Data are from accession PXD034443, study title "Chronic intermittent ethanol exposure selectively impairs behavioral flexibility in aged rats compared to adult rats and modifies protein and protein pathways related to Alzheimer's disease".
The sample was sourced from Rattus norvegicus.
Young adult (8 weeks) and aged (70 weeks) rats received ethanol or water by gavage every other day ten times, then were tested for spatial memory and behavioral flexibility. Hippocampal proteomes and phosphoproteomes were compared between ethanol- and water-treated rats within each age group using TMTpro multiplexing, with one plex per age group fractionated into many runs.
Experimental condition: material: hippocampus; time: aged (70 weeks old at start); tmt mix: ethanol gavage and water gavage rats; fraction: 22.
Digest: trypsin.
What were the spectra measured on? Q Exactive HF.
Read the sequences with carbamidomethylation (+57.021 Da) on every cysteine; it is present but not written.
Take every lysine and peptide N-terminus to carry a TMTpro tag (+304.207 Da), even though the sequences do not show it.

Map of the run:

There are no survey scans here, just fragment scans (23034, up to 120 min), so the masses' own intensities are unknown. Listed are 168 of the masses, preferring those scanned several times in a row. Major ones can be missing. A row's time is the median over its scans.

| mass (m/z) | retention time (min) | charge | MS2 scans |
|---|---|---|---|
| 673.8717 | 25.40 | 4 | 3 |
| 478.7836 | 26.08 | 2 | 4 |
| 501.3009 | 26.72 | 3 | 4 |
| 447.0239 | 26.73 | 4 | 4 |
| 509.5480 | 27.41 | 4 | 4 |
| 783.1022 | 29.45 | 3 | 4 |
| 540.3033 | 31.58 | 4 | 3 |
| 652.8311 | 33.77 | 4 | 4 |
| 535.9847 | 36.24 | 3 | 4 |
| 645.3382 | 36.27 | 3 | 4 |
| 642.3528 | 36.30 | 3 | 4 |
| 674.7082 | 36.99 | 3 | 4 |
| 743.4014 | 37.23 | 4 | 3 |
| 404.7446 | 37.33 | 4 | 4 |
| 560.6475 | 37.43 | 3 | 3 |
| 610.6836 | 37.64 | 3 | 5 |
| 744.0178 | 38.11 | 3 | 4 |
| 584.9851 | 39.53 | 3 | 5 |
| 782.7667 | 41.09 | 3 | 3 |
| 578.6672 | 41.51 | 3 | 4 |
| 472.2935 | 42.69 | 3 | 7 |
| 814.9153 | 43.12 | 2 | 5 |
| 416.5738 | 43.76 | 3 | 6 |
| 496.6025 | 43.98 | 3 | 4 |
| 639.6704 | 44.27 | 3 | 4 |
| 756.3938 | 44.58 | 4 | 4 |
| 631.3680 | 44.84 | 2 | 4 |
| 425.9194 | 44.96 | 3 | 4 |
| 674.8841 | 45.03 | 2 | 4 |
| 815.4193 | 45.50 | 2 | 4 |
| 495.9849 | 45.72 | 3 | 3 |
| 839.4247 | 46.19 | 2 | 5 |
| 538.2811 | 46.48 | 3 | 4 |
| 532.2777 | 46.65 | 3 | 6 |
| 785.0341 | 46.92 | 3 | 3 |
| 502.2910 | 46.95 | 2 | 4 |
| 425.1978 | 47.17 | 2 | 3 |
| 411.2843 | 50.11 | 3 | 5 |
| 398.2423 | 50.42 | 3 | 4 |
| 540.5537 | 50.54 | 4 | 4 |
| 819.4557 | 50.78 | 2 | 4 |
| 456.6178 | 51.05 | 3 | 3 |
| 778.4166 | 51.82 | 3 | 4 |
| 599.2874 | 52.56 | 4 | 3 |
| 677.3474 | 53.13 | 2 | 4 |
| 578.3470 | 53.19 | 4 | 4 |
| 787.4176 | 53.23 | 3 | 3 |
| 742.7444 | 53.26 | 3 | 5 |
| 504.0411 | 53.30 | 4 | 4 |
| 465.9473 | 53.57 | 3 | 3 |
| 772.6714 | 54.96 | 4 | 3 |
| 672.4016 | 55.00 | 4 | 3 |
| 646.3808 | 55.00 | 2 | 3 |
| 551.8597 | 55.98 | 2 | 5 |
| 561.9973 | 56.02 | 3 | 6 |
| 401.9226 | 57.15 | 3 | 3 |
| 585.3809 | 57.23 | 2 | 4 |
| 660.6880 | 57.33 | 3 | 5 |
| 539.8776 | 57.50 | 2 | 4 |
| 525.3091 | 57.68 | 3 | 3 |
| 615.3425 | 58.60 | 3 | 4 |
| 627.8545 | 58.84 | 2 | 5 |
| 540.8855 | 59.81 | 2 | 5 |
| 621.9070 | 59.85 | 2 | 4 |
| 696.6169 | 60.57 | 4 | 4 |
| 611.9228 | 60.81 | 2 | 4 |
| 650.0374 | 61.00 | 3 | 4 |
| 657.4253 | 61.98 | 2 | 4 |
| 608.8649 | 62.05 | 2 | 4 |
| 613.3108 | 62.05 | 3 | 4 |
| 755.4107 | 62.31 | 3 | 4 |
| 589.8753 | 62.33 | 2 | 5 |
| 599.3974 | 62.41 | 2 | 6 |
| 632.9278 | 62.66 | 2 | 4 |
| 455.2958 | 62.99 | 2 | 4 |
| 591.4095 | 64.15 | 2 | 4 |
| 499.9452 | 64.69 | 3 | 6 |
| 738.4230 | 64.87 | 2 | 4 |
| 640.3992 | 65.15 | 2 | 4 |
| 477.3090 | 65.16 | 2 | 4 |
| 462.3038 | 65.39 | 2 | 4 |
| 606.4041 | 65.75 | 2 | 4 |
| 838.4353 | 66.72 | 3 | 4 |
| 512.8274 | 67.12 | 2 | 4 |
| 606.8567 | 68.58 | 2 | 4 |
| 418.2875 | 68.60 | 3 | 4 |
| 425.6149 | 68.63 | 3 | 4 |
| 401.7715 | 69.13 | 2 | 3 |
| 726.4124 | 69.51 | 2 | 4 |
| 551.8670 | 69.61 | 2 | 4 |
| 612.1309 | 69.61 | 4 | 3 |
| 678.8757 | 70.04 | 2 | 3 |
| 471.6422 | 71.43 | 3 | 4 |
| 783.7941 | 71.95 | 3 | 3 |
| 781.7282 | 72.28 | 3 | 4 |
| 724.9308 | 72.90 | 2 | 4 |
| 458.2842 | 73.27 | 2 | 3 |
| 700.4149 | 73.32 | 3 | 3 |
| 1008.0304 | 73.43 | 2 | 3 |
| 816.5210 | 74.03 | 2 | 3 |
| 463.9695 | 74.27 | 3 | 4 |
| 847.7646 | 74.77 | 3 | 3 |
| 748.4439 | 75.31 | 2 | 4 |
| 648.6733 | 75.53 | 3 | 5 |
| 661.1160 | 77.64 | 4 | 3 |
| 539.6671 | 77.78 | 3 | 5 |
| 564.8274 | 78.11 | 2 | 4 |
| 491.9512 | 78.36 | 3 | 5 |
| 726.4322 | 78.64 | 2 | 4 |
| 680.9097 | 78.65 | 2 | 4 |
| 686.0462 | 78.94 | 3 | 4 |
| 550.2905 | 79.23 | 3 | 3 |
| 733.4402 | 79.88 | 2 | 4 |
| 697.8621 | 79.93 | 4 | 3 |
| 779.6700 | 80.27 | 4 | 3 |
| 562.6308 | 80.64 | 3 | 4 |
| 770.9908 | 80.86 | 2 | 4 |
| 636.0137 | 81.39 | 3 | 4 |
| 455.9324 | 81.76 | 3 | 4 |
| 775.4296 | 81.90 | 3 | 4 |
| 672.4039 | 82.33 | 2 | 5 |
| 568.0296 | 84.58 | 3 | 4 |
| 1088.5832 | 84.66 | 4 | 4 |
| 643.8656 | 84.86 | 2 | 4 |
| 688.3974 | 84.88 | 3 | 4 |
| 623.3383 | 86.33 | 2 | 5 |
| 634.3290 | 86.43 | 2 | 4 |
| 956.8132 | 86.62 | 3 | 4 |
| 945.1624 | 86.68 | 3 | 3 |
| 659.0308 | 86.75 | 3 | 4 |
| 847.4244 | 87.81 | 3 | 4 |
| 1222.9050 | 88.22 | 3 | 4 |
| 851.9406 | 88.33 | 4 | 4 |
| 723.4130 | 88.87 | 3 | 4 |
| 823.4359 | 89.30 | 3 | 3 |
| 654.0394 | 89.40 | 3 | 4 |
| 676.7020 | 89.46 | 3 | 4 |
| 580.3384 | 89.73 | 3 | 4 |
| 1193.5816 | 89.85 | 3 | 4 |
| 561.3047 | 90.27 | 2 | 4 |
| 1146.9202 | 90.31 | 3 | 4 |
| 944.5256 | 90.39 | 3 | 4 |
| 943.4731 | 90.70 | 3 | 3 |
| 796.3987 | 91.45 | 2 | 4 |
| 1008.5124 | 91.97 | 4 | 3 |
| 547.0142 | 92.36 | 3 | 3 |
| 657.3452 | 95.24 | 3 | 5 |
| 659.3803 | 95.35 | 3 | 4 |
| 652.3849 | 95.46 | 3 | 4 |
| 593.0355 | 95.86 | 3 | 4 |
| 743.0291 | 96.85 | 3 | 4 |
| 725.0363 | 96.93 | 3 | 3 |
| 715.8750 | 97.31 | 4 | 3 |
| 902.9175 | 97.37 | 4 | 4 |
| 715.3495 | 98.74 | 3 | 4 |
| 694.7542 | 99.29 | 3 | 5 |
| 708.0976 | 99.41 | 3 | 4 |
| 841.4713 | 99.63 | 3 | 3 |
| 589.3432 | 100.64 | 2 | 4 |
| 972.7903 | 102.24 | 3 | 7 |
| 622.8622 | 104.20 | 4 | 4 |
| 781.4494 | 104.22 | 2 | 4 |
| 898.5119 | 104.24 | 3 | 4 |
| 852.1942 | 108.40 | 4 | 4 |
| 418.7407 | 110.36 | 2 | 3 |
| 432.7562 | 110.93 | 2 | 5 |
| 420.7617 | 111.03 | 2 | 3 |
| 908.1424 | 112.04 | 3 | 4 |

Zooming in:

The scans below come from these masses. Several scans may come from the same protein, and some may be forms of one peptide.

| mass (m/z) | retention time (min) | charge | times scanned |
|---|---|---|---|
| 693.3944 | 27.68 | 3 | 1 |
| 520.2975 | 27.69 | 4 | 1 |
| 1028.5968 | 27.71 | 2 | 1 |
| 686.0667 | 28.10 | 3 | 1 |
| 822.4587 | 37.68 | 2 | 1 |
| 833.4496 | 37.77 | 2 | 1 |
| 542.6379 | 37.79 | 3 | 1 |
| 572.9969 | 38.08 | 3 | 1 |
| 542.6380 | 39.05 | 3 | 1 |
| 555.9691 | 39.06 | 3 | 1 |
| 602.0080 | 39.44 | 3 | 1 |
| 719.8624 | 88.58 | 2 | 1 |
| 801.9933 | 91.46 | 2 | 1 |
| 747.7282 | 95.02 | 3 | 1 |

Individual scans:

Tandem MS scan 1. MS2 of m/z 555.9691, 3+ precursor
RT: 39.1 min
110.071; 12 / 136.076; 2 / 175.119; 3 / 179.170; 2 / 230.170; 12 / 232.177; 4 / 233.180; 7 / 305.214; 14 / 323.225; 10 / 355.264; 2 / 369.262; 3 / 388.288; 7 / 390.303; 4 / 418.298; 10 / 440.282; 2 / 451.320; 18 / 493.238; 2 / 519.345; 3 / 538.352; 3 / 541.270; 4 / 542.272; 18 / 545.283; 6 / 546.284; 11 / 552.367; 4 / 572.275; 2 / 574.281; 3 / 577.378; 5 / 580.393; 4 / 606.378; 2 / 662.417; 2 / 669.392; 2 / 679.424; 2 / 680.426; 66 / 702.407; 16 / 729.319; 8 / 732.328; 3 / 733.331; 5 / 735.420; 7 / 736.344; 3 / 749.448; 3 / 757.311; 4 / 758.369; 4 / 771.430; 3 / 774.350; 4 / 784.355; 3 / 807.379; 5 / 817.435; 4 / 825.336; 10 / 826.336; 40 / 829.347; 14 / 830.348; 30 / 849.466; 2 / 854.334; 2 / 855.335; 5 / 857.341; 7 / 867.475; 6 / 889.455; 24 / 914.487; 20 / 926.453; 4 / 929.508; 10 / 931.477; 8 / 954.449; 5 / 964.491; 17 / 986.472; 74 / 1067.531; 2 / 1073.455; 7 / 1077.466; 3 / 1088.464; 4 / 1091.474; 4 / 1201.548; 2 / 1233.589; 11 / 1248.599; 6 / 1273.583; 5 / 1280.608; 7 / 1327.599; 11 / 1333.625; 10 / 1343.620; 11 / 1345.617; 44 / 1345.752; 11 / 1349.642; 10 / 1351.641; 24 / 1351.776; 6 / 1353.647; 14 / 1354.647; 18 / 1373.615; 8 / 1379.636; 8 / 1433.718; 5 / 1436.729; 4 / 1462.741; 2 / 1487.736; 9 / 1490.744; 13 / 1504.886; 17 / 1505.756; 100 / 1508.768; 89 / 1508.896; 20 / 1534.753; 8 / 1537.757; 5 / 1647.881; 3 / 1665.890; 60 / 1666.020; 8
Annotated peaks: y1 +K 451.320 | y2 +T 552.367 | y4 +GA 680.426 | y5 +D[Cation:Na] 817.435 | y7 +GG 931.477 | y9++ +SE 574.281 | y10 +T 1248.599 | b1 +I 418.298 | b2 +T 519.345 | b3 +S 606.378 | b4 +E 735.420 | b6 +GG 849.466 | b7 +D[Cation:Na] 986.472 | y4-H2O 662.417 | a1 390.303 | parent 1665.890 | cleaved tag 305.214
Rank 1: ITSEGGDGATK and a sodium ion in place of a proton (+21.982 Da), position not fixed by the fragments (very likely)
From: Neurofilament medium polypeptide (Nefm, P12839)

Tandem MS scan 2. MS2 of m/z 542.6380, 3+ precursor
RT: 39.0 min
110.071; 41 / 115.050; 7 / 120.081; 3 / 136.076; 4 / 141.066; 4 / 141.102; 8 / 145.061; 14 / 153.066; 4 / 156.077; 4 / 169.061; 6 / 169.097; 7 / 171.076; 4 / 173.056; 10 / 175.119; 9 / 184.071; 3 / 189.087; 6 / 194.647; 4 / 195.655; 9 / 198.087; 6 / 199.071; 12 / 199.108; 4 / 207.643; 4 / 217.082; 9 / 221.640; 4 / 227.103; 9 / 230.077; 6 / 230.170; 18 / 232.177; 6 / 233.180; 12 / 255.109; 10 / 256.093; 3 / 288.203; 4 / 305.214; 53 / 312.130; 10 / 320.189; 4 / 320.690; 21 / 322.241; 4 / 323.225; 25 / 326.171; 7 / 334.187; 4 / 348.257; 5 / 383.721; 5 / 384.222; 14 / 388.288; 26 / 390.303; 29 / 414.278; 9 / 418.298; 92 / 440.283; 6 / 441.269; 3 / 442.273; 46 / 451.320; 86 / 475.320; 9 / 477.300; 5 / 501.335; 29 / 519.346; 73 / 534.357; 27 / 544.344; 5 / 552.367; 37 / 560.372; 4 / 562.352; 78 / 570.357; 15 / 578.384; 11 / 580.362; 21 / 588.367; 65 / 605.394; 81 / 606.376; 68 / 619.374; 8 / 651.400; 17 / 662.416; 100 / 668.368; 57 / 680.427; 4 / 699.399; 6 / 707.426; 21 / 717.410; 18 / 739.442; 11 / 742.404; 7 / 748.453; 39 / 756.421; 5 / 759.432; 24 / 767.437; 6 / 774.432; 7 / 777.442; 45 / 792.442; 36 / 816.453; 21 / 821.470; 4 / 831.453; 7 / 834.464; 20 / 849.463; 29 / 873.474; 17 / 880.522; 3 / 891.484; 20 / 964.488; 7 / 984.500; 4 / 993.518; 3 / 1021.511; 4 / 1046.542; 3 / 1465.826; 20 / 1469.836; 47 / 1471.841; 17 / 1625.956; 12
Relative to scan 1, the neutral mass is about 39.99 Da lighter. Shared peaks include scan 1's b1, b2, b3, b6 and y1. Moved by the same mass: that scan's y5 to 777.442, y7 to 891.484.
Annotated peaks: y1 +K 451.320 | y2 +T[Dehydrated] 534.357 | y3 +A 605.394 | y4 +G 662.416 | y5 +D 777.442 | y6 +G 834.464 | y7 +G 891.484 | b1 +I 418.298 | b2 +T 519.346 | b3 +S 606.376 | b5 +EG 792.442 | b6 +G 849.463 | b7 +D 964.488 | b8 +G 1021.511 | y5-H2O 759.432 | y6-H2O 816.453 | y7-H2O 873.474 | b2-H2O 501.335 | b3-H2O 588.367 | b4-H2O 717.410 | b5-H2O 774.432 | b6-H2O 831.453 | a1 390.303 | a3 578.384 | a6 821.470 | a8 993.518 | internal-GG 115.050 | internal-GD-CO 145.061 | internal-TS-H2O 171.076 | internal-GD 173.056 | internal-TS 189.087 | internal-SE-H2O 199.071 | internal-SE 217.082 | internal-GGD 230.077 | cleaved tag 305.214
Rank 1: ITSEGGDGAT[Dehydrated]K (likely)
From: Neurofilament medium polypeptide (Nefm, P12839), if the peptide is right

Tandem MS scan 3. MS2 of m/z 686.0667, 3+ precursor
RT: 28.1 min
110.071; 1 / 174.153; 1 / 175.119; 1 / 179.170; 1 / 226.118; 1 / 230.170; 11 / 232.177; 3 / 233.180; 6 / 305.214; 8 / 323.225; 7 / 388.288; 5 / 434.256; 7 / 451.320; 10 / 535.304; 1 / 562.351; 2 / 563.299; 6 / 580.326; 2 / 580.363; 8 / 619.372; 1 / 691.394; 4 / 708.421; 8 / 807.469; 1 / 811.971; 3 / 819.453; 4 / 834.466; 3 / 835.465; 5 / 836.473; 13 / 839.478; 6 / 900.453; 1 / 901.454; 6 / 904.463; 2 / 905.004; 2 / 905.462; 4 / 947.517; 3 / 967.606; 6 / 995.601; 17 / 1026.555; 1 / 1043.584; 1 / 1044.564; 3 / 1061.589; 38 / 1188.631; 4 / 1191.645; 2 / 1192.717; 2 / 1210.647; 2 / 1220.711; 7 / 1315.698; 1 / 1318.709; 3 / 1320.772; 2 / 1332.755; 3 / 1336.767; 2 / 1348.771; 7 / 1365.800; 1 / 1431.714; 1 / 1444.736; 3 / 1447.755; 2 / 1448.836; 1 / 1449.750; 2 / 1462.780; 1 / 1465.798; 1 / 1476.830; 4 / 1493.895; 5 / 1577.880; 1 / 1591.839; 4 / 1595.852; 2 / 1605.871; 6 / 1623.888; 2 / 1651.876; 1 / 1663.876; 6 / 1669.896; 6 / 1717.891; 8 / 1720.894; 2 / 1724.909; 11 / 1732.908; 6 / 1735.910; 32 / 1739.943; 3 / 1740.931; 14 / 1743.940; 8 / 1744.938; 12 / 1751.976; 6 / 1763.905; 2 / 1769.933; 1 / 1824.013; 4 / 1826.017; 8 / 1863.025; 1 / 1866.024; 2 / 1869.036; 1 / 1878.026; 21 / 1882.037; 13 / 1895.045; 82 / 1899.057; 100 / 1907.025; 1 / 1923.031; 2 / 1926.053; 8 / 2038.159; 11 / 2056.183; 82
Annotated peaks: y1 +K 451.320 | y2 +E 580.363 | y3 +Q 708.421 | y4 +Q 836.473 | y6 +PQ 1061.589 | y7 +K 1493.895 | y8++ +E 811.971 | b1 +E 434.256 | b2 +E 563.299 | b3 +K 995.601 | b5 +PQ 1220.711 | b6 +Q 1348.771 | b7 +Q 1476.830 | b8 +E 1605.871 | y2-H2O 562.351 | y3-NH3 691.394 | y4-NH3 819.453 | y5-NH3 947.517 | y6-H2O 1043.584 | y6-NH3 1044.564 | a2 535.304 | a3 967.606 | a5 1192.717 | a6 1320.772 | a7 1448.836 | a8 1577.880 | parent 2056.183 | cleaved tag 305.214
Rank 1: EEKPQQQEK (near certain)
From: Neurofilament medium polypeptide (Nefm, P12839)

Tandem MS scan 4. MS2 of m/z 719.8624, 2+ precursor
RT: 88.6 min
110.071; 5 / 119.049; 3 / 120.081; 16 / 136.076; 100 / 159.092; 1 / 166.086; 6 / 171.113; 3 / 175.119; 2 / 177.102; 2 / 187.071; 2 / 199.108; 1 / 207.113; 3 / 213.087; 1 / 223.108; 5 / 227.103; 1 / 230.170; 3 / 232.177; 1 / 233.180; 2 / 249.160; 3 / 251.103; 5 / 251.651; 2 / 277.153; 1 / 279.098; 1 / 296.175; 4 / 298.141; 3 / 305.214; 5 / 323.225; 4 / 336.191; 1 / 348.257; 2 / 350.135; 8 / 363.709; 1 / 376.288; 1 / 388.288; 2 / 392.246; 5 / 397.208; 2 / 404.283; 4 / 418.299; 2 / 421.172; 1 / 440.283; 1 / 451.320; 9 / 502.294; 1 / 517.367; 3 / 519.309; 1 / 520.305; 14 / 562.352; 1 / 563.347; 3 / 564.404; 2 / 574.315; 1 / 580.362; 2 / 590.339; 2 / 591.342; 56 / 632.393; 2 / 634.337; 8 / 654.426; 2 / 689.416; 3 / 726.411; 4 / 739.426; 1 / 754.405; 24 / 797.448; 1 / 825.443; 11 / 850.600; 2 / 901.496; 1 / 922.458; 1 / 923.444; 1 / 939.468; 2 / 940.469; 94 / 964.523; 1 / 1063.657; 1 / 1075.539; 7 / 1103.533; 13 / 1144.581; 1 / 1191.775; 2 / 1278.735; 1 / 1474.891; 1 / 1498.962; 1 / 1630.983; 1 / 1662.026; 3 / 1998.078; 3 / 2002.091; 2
Annotated peaks: y1 +F 166.086 | y2 +G 223.108 | y3 +I 336.191 | b1 +S 392.246 | b2 +Q 520.305 | b3 +A 591.342 | b4 +Y 754.405 | b5 +A 825.443 | b6 +D 940.469 | b7 +Y 1103.533 | b2-H2O 502.294 | b3-NH3 574.315 | b6-H2O 922.458 | b6-NH3 923.444 | a3 563.347 | a4 726.411 | a5 797.448 | a7 1075.539 | internal-IG 171.113 | internal-AD 187.071 | internal-YI-CO 249.160 | internal-DY-CO 251.103 | internal-YI 277.153 | internal-DY 279.098 | internal-YAD 350.135 | internal-AYAD 421.172 | Imm-F 120.081 | Imm-Y 136.076 | cleaved tag 305.214
Rank 1: SQAYADYIGF (near certain)
From: Serine/threonine-protein phosphatase 2A activator (Ptpa, F7FF51)

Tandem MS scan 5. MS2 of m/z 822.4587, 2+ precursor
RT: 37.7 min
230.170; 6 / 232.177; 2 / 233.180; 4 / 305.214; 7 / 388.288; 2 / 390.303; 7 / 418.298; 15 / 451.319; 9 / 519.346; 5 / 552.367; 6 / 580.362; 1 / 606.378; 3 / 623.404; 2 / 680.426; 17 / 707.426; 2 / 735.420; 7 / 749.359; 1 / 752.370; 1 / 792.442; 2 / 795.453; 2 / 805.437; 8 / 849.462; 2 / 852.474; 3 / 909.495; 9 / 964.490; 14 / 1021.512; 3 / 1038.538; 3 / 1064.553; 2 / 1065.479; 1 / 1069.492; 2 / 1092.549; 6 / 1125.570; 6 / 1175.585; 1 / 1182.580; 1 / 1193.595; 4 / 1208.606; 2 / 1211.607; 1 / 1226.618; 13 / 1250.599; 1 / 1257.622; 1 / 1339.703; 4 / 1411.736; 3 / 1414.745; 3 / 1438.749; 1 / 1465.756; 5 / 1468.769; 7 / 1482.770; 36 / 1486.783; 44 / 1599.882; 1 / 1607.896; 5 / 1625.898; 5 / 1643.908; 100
Against scan 1, the neutral mass is about 21.98 Da lighter. Shared peaks include scan 1's b1, b2, b3, b4, b6, y1, y2 and y4. Moved by the same mass: that scan's b7 to 964.490, y5 to 795.453, y7 to 909.495, y10 to 1226.618.
Annotated peaks: y1 +K 451.319 | y2 +T 552.367 | y3 +A 623.404 | y4 +G 680.426 | y5 +D 795.453 | y6 +G 852.474 | y7 +G 909.495 | y8 +E 1038.538 | y9 +S 1125.570 | y10 +T 1226.618 | b1 +I 418.298 | b2 +T 519.346 | b3 +S 606.378 | b4 +E 735.420 | b5 +G 792.442 | b6 +G 849.462 | b7 +D 964.490 | b8 +G 1021.512 | b9 +A 1092.549 | b10 +T 1193.595 | y10-H2O 1208.606 | b10-H2O 1175.585 | a1 390.303 | a4 707.426 | a9 1064.553 | parent 1643.908 | cleaved tag 305.214
Rank 1: ITSEGGDGATK (near certain)
From: Neurofilament medium polypeptide (Nefm, P12839)

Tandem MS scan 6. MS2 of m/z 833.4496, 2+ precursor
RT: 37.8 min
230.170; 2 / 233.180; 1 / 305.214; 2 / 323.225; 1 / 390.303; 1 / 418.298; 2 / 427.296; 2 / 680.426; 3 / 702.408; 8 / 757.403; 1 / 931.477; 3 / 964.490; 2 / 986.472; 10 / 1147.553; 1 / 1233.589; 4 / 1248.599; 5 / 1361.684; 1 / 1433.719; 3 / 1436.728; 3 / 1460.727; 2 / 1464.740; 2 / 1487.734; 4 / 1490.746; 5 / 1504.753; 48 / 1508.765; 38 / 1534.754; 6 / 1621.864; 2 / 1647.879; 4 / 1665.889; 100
Annotated peaks: y4 680.426 | y7 +GGD[Cation:Na] 931.477 | y9 +SE 1147.553 | y10 +T 1248.599 | b1 +I 418.298 | b7 986.472 | a1 390.303 | parent 1665.889 | cleaved tag 305.214
Rank 1: ITSEGGDGATK with a sodium ion in place of a proton (+21.982 Da); the site is not settled (toss-up)
From: Neurofilament medium polypeptide (Nefm, P12839), if the peptide is right

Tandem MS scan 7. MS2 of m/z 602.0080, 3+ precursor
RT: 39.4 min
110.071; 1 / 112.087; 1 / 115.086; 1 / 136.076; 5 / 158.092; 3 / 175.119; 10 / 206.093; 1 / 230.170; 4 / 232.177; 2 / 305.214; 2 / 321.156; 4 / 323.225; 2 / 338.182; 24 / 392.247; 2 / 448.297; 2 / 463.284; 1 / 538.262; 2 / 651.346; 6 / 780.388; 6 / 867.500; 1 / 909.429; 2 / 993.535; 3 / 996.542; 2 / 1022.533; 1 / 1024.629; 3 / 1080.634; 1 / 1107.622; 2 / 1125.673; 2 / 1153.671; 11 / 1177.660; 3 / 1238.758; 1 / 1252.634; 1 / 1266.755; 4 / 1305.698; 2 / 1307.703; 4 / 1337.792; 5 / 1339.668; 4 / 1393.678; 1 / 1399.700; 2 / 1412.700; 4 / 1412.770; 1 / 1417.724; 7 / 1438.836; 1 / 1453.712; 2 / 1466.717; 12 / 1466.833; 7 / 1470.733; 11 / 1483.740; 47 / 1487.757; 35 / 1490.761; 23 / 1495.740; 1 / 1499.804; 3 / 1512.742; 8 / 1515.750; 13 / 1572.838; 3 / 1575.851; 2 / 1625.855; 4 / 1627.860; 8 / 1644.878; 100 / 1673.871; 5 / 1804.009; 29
Annotated peaks: y1 +R 175.119 | y2 +Y 338.182 | y4 +AE 538.262 | y5 +I 651.346 | y6 +E 780.388 | y7 +E 909.429 | y9 +AK 1412.770 | b1 +S 392.247 | b2 +A 463.284 | b3++ +K 448.297 | b4 +E 1024.629 | b5 +E 1153.671 | b6 +I 1266.755 | b7 +A 1337.792 | b8 +E 1466.833 | y1-NH3 158.092 | y2-NH3 321.156 | a5 1125.673 | a6 1238.758 | a8 1438.836 | parent 1804.009 | Imm-R-NH3 112.087 | Imm-Y 136.076 | cleaved tag 305.214
Rank 1: SAKEEIAEYR (near certain)
From: Neurofilament medium polypeptide (Nefm, P12839)

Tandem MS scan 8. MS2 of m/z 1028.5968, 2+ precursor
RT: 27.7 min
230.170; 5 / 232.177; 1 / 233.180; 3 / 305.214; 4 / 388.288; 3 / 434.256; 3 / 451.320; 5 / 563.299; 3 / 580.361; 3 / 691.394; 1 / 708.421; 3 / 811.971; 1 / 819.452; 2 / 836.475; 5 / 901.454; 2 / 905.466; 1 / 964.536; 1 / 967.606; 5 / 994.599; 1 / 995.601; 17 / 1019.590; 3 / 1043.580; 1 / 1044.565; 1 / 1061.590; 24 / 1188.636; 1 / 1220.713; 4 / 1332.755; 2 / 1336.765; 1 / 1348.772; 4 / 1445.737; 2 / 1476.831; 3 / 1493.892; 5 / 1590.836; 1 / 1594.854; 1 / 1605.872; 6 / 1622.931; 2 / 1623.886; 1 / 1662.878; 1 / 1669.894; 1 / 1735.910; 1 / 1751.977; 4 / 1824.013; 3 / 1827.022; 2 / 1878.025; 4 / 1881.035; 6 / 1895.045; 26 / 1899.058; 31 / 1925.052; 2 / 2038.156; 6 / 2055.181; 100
The same neutral mass as scan 3, at another charge and at about the same time. Shared peaks include that scan's b8, y1, y2, y3, y4, y6, y7 and y8++.
Annotated peaks: y1 +K 451.320 | y2 +E 580.361 | y3 +Q 708.421 | y4 +Q 836.475 | y5 +Q 964.536 | y6 +P 1061.590 | y7 +K 1493.892 | y8 +E 1622.931 | y8++ 811.971 | b1 +E 434.256 | b2 +E 563.299 | b3 +K 995.601 | b5 +PQ 1220.713 | b6 +Q 1348.772 | b7 +Q 1476.831 | b8 +E 1605.872 | y3-NH3 691.394 | y4-NH3 819.452 | y6-H2O 1043.580 | y6-NH3 1044.565 | a3 967.606 | parent-H2O++ 1019.590 | cleaved tag 305.214
Rank 1: EEKPQQQEK (near certain)
From: Neurofilament medium polypeptide (Nefm, P12839)

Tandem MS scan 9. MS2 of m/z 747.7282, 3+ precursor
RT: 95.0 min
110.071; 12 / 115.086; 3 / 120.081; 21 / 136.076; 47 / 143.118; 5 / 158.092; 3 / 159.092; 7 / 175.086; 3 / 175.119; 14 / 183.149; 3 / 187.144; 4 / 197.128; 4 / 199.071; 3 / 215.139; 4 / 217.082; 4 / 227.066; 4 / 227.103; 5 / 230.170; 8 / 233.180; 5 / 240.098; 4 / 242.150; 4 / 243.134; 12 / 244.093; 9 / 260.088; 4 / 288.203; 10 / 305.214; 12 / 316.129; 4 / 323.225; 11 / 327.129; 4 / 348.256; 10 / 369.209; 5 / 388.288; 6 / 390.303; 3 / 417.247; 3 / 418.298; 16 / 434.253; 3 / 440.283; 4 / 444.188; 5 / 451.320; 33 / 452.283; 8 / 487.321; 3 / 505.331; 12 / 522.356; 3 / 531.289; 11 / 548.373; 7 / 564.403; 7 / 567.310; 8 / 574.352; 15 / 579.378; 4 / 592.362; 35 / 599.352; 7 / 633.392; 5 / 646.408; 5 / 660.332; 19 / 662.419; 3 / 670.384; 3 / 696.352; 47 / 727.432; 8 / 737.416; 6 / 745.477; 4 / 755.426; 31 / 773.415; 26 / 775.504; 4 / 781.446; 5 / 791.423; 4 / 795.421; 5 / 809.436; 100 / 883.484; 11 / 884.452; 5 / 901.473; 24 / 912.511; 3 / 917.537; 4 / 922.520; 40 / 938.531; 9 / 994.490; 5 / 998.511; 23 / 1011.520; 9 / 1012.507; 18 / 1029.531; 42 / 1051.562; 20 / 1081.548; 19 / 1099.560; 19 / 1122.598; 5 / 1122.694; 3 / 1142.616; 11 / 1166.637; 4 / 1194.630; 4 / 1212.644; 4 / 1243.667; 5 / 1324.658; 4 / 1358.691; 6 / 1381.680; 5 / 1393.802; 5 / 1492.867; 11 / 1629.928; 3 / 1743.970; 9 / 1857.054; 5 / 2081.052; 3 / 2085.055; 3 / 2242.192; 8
Annotated peaks: y1 +R 175.119 | y2 +L 288.203 | y3 +E 417.247 | y4 +N 531.289 | y5 +E 660.332 | y6 +L 773.415 | y7 +Q 901.473 | y8 +Q 1029.531 | y9 +I 1142.616 | y10 +T 1243.667 | y11 +D 1358.691 | b1 +L 418.298 | b2 +S 505.331 | b3 +S 592.362 | b4 +Y 755.426 | b5 +Q 883.484 | b6 +D 998.511 | b7 +T 1099.560 | b8 +I 1212.644 | y1-NH3 158.092 | y7-NH3 884.452 | y8-H2O 1011.520 | y8-NH3 1012.507 | b2-H2O 487.321 | b3-H2O 574.352 | b4-H2O 737.416 | b7-H2O 1081.548 | b8-H2O 1194.630 | a1 390.303 | a4 727.432 | internal-TI-CO 187.144 | internal-TI-H2O 197.128 | internal-DT-H2O 199.071 | internal-TI 215.139 | internal-DT 217.082 | internal-IQ 242.150 | internal-LE 243.134 | internal-QD 244.093 | Imm-Y 136.076 | cleaved tag 305.214
Rank 1: LSSYQDTIQQLENELR (near certain)
From: Neurofilament medium polypeptide (Nefm, P12839)

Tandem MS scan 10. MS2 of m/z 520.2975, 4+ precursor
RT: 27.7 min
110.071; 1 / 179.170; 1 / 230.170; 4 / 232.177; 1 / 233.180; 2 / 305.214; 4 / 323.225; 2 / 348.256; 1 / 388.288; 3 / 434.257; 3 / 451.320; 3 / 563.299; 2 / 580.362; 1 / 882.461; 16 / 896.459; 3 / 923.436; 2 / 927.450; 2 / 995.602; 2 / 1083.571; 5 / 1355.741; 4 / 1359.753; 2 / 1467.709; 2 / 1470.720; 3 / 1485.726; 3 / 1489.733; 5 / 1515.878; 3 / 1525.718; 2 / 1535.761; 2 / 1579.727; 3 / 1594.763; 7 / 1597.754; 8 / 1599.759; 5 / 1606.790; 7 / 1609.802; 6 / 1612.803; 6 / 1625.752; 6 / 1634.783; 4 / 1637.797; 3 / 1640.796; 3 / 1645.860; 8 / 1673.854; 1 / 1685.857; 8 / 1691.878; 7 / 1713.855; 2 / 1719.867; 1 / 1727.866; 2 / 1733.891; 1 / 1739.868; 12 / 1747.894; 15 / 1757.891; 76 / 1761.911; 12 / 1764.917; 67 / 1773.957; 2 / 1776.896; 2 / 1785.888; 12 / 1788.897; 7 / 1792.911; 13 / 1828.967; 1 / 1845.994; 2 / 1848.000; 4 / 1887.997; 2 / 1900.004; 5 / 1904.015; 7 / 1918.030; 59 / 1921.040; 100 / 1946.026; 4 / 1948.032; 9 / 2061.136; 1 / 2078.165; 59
Annotated peaks: y1 +K 451.320 | y6 1083.571 | y7 +K 1515.878 | b1 +E 434.257 | b2 +E 563.299 | b3 +K 995.602 | parent 2078.165 | cleaved tag 305.214
Rank 1: EEKPQQQEK with a sodium ion in place of a proton (+21.982 Da) (unlocalised) (long shot)
From: Neurofilament medium polypeptide (Nefm, P12839), if the peptide is right

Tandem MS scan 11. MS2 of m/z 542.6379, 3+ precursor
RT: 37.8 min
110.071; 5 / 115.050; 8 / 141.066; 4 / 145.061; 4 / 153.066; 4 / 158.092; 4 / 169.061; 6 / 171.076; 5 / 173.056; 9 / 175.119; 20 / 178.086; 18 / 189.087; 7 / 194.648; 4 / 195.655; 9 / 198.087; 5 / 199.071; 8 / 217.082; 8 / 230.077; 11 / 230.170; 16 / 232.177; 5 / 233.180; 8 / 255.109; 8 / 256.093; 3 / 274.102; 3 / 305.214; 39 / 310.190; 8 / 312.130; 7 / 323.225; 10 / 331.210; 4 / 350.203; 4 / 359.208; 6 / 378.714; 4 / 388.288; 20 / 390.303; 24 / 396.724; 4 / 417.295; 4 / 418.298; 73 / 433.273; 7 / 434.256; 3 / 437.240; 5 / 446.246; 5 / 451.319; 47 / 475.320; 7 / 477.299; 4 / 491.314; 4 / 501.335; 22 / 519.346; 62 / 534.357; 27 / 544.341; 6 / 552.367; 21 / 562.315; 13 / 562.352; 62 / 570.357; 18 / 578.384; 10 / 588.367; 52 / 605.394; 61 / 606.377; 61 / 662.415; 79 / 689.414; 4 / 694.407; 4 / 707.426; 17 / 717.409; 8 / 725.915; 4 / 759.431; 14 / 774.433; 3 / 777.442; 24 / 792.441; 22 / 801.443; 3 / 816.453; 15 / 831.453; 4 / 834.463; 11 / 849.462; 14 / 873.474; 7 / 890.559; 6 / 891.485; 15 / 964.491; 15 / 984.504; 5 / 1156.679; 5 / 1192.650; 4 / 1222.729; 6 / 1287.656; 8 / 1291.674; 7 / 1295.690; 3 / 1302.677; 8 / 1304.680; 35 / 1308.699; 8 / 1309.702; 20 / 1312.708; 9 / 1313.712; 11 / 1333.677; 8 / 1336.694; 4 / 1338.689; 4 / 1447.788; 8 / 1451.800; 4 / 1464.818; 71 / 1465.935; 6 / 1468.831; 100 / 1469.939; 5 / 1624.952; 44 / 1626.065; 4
Against scan 5, the neutral mass is about 18.01 Da lighter. The peaks in common include scan 5's b1, b2, b3, b5, b6, b7 and y1. Moved by the same mass: scan 5's y2 to 534.357, y3 to 605.394, y4 to 662.415, y5 to 777.442, y6 to 834.463.
Annotated peaks: y1 +K 451.319 | y2 +T[Dehydrated] 534.357 | y3 +A 605.394 | y4 +G 662.415 | y5 +D 777.442 | y6 +G 834.463 | y7 +G 891.485 | y7++ 446.246 | b1 +I 418.298 | b2 +T 519.346 | b3 +S 606.377 | b5 +EG 792.441 | b6 +G 849.462 | b7 +D 964.491 | y5-H2O 759.431 | y6-H2O 816.453 | y7-H2O 873.474 | y7-H2O++ 437.240 | b2-H2O 501.335 | b3-H2O 588.367 | b4-H2O 717.409 | b5-H2O 774.433 | b6-H2O 831.453 | a1 390.303 | a3 578.384 | internal-GG 115.050 | internal-GD-CO 145.061 | internal-TS-H2O 171.076 | internal-GD 173.056 | internal-TS 189.087 | internal-SE-H2O 199.071 | internal-SE 217.082 | internal-GGD 230.077 | internal-SEG-H2O 256.093 | internal-SEG 274.102 | cleaved tag 305.214
Rank 1: ITSEGGDGAT[Dehydrated]K (very likely)
From: Neurofilament medium polypeptide (Nefm, P12839)

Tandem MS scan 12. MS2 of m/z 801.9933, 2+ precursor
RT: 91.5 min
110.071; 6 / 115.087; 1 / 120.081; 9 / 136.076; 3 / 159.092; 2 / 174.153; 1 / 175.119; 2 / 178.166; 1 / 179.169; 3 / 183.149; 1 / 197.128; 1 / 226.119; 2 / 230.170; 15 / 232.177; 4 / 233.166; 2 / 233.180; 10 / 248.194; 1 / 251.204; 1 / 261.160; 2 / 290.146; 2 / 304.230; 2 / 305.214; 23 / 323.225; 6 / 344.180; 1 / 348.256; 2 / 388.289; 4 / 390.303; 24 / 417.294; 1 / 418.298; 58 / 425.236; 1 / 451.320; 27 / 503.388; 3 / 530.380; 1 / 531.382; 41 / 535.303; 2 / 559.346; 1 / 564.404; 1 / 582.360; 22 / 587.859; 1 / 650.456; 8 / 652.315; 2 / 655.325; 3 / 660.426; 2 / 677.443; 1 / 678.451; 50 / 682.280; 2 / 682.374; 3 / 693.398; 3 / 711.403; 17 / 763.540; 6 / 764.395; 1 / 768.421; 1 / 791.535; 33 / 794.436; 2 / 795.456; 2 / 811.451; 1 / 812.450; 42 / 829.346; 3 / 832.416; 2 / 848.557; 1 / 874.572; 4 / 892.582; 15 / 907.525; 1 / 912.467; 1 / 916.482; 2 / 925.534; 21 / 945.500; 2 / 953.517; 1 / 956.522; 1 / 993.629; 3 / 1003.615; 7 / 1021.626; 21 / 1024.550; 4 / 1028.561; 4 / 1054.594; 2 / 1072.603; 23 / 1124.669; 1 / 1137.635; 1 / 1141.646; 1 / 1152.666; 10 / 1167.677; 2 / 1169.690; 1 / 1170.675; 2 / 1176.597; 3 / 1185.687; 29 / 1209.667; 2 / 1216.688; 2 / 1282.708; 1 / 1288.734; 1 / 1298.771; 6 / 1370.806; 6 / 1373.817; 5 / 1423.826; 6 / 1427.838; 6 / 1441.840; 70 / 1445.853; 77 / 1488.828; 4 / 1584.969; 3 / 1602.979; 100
Annotated peaks: y1 +K 451.320 | y2 +M 582.360 | y3 +E 711.403 | y4 +T 812.450 | y5 +I 925.534 | y6 +F 1072.603 | y7 +L 1185.687 | b1 +I 418.298 | b2 +L 531.382 | b3 +F 678.451 | b4 +I 791.535 | b5 +T 892.582 | b6 +E 1021.626 | b7 +M 1152.666 | y3-H2O 693.398 | y4-H2O 794.436 | y5-H2O 907.525 | y6-H2O 1054.594 | y7-H2O 1167.677 | b5-H2O 874.572 | b6-H2O 1003.615 | a1 390.303 | a2 503.388 | a3 650.456 | a4 763.540 | a6 993.629 | a7 1124.669 | parent 1602.979 | internal-LF-CO 233.166 | internal-LF 261.160 | internal-ITE 344.180 | Imm-F 120.081 | cleaved tag 305.214
Rank 1: ILFITEMK (near certain)
From: a variant or close relative of Serine/threonine-protein phosphatase 2A activator (Ptpa, F7FF51)

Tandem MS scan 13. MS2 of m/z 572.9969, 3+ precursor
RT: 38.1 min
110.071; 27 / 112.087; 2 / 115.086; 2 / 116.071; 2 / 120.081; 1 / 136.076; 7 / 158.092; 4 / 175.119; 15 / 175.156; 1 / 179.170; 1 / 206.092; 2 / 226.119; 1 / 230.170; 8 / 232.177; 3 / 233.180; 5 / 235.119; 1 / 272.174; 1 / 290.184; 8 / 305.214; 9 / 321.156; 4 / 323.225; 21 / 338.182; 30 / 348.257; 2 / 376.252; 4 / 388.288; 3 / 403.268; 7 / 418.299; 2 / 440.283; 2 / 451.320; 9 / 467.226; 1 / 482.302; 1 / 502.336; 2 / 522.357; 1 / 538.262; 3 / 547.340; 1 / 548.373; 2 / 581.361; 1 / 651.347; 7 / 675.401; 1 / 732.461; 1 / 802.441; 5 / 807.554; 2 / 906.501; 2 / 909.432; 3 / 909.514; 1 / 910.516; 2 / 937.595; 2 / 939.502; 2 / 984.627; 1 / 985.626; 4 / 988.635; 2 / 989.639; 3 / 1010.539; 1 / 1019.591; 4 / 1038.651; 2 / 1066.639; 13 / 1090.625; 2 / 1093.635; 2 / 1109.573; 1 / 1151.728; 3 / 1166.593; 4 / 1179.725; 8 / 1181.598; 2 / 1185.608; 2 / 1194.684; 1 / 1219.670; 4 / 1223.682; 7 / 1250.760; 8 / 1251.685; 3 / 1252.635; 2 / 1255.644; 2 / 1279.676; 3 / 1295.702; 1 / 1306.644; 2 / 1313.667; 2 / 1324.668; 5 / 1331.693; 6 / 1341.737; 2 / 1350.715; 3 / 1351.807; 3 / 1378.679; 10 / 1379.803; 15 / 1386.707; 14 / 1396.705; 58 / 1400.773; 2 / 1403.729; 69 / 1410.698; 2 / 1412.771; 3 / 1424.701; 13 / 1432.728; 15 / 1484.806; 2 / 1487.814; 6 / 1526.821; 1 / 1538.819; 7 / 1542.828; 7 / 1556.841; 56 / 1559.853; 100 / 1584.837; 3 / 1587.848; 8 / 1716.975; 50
Against scan 7, this peptide measures about 87.03 Da lighter. The peaks in common include that scan's y1, y2, y4, y5 and y7. Moved by the same mass: that scan's b2 to 376.252 (b1 here), b4 to 937.595 (b3 here), b5 to 1066.639 (b4 here), b6 to 1179.725 (b5 here), b7 to 1250.760 (b6 here).
Annotated peaks: y1 +R 175.119 | y2 +Y 338.182 | y3 +E 467.226 | y4 +A 538.262 | y5 +I 651.347 | y7 +EE 909.432 | y8 +K 1341.737 | b1 +A 376.252 | b3 +KE 937.595 | b4 +E 1066.639 | b5 +I 1179.725 | b6 +A 1250.760 | b7 +E 1379.803 | y1-NH3 158.092 | y2-NH3 321.156 | b5-H2O++ 581.361 | a1 348.257 | a4 1038.651 | a5 1151.728 | a7 1351.807 | parent 1716.975 | Imm-R-NH3 112.087 | Imm-Y 136.076 | cleaved tag 305.214
Rank 1: AKEEIAEYR (near certain)
From: Neurofilament medium polypeptide (Nefm, P12839)

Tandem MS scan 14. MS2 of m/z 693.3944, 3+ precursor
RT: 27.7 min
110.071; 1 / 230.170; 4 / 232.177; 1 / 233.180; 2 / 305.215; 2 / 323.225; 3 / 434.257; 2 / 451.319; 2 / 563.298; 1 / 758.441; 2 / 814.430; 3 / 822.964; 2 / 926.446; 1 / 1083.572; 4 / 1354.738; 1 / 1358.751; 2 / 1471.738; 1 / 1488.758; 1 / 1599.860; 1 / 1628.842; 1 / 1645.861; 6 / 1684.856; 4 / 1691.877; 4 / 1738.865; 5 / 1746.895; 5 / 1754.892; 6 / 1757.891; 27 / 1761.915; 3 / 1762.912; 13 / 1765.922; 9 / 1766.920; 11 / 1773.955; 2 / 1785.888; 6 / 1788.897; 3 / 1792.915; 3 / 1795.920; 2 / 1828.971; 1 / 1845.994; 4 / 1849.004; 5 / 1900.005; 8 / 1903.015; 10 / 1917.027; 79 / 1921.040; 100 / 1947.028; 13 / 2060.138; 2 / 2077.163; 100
Annotated peaks: none
Rank 1: none found

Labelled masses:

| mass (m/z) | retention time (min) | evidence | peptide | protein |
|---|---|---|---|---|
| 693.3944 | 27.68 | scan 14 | unknown | - |
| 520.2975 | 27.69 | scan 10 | EEKPQQQEK + a sodium ion in place of a proton (+21.982 Da) (site open) (only a guess) | Nefm, if the peptide is right |
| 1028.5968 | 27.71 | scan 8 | EEKPQQQEK | Nefm |
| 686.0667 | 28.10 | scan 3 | EEKPQQQEK | Nefm |
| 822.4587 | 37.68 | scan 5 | ITSEGGDGATK | Nefm |
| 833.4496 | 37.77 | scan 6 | ITSEGGDGATK plus a sodium ion in place of a proton (+21.982 Da), site not determined (only a guess) | Nefm, if the peptide is right |
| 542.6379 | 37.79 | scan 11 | ITSEGGDGAT[Dehydrated]K | Nefm |
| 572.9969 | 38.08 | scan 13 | AKEEIAEYR | Nefm |
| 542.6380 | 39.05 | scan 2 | ITSEGGDGAT[Dehydrated]K (uncertain) | Nefm, if the peptide is right |
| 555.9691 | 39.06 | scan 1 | ITSEGGDGATK with a sodium ion in place of a proton (+21.982 Da) (unlocalised) | Nefm |
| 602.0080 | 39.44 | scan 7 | SAKEEIAEYR | Nefm |
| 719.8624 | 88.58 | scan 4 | SQAYADYIGF | Ptpa |
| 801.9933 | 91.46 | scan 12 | ILFITEMK | a variant or close relative of Ptpa |
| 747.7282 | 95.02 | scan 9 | LSSYQDTIQQLENELR | Nefm |

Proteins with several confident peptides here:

- Scans 1, 3, 5, 7, 8, 9, 11 and 13: 5 peptides of Neurofilament medium polypeptide (Nefm, P12839). These scans cover residues 311-320, 355-370, 694-702 and 791-801 of its 846 residues. Scans 2, 6 and 10 may belong here too.
- Scans 4 and 12: 2 peptides of Serine/threonine-protein phosphatase 2A activator (Ptpa, F7FF51) or of its close relatives.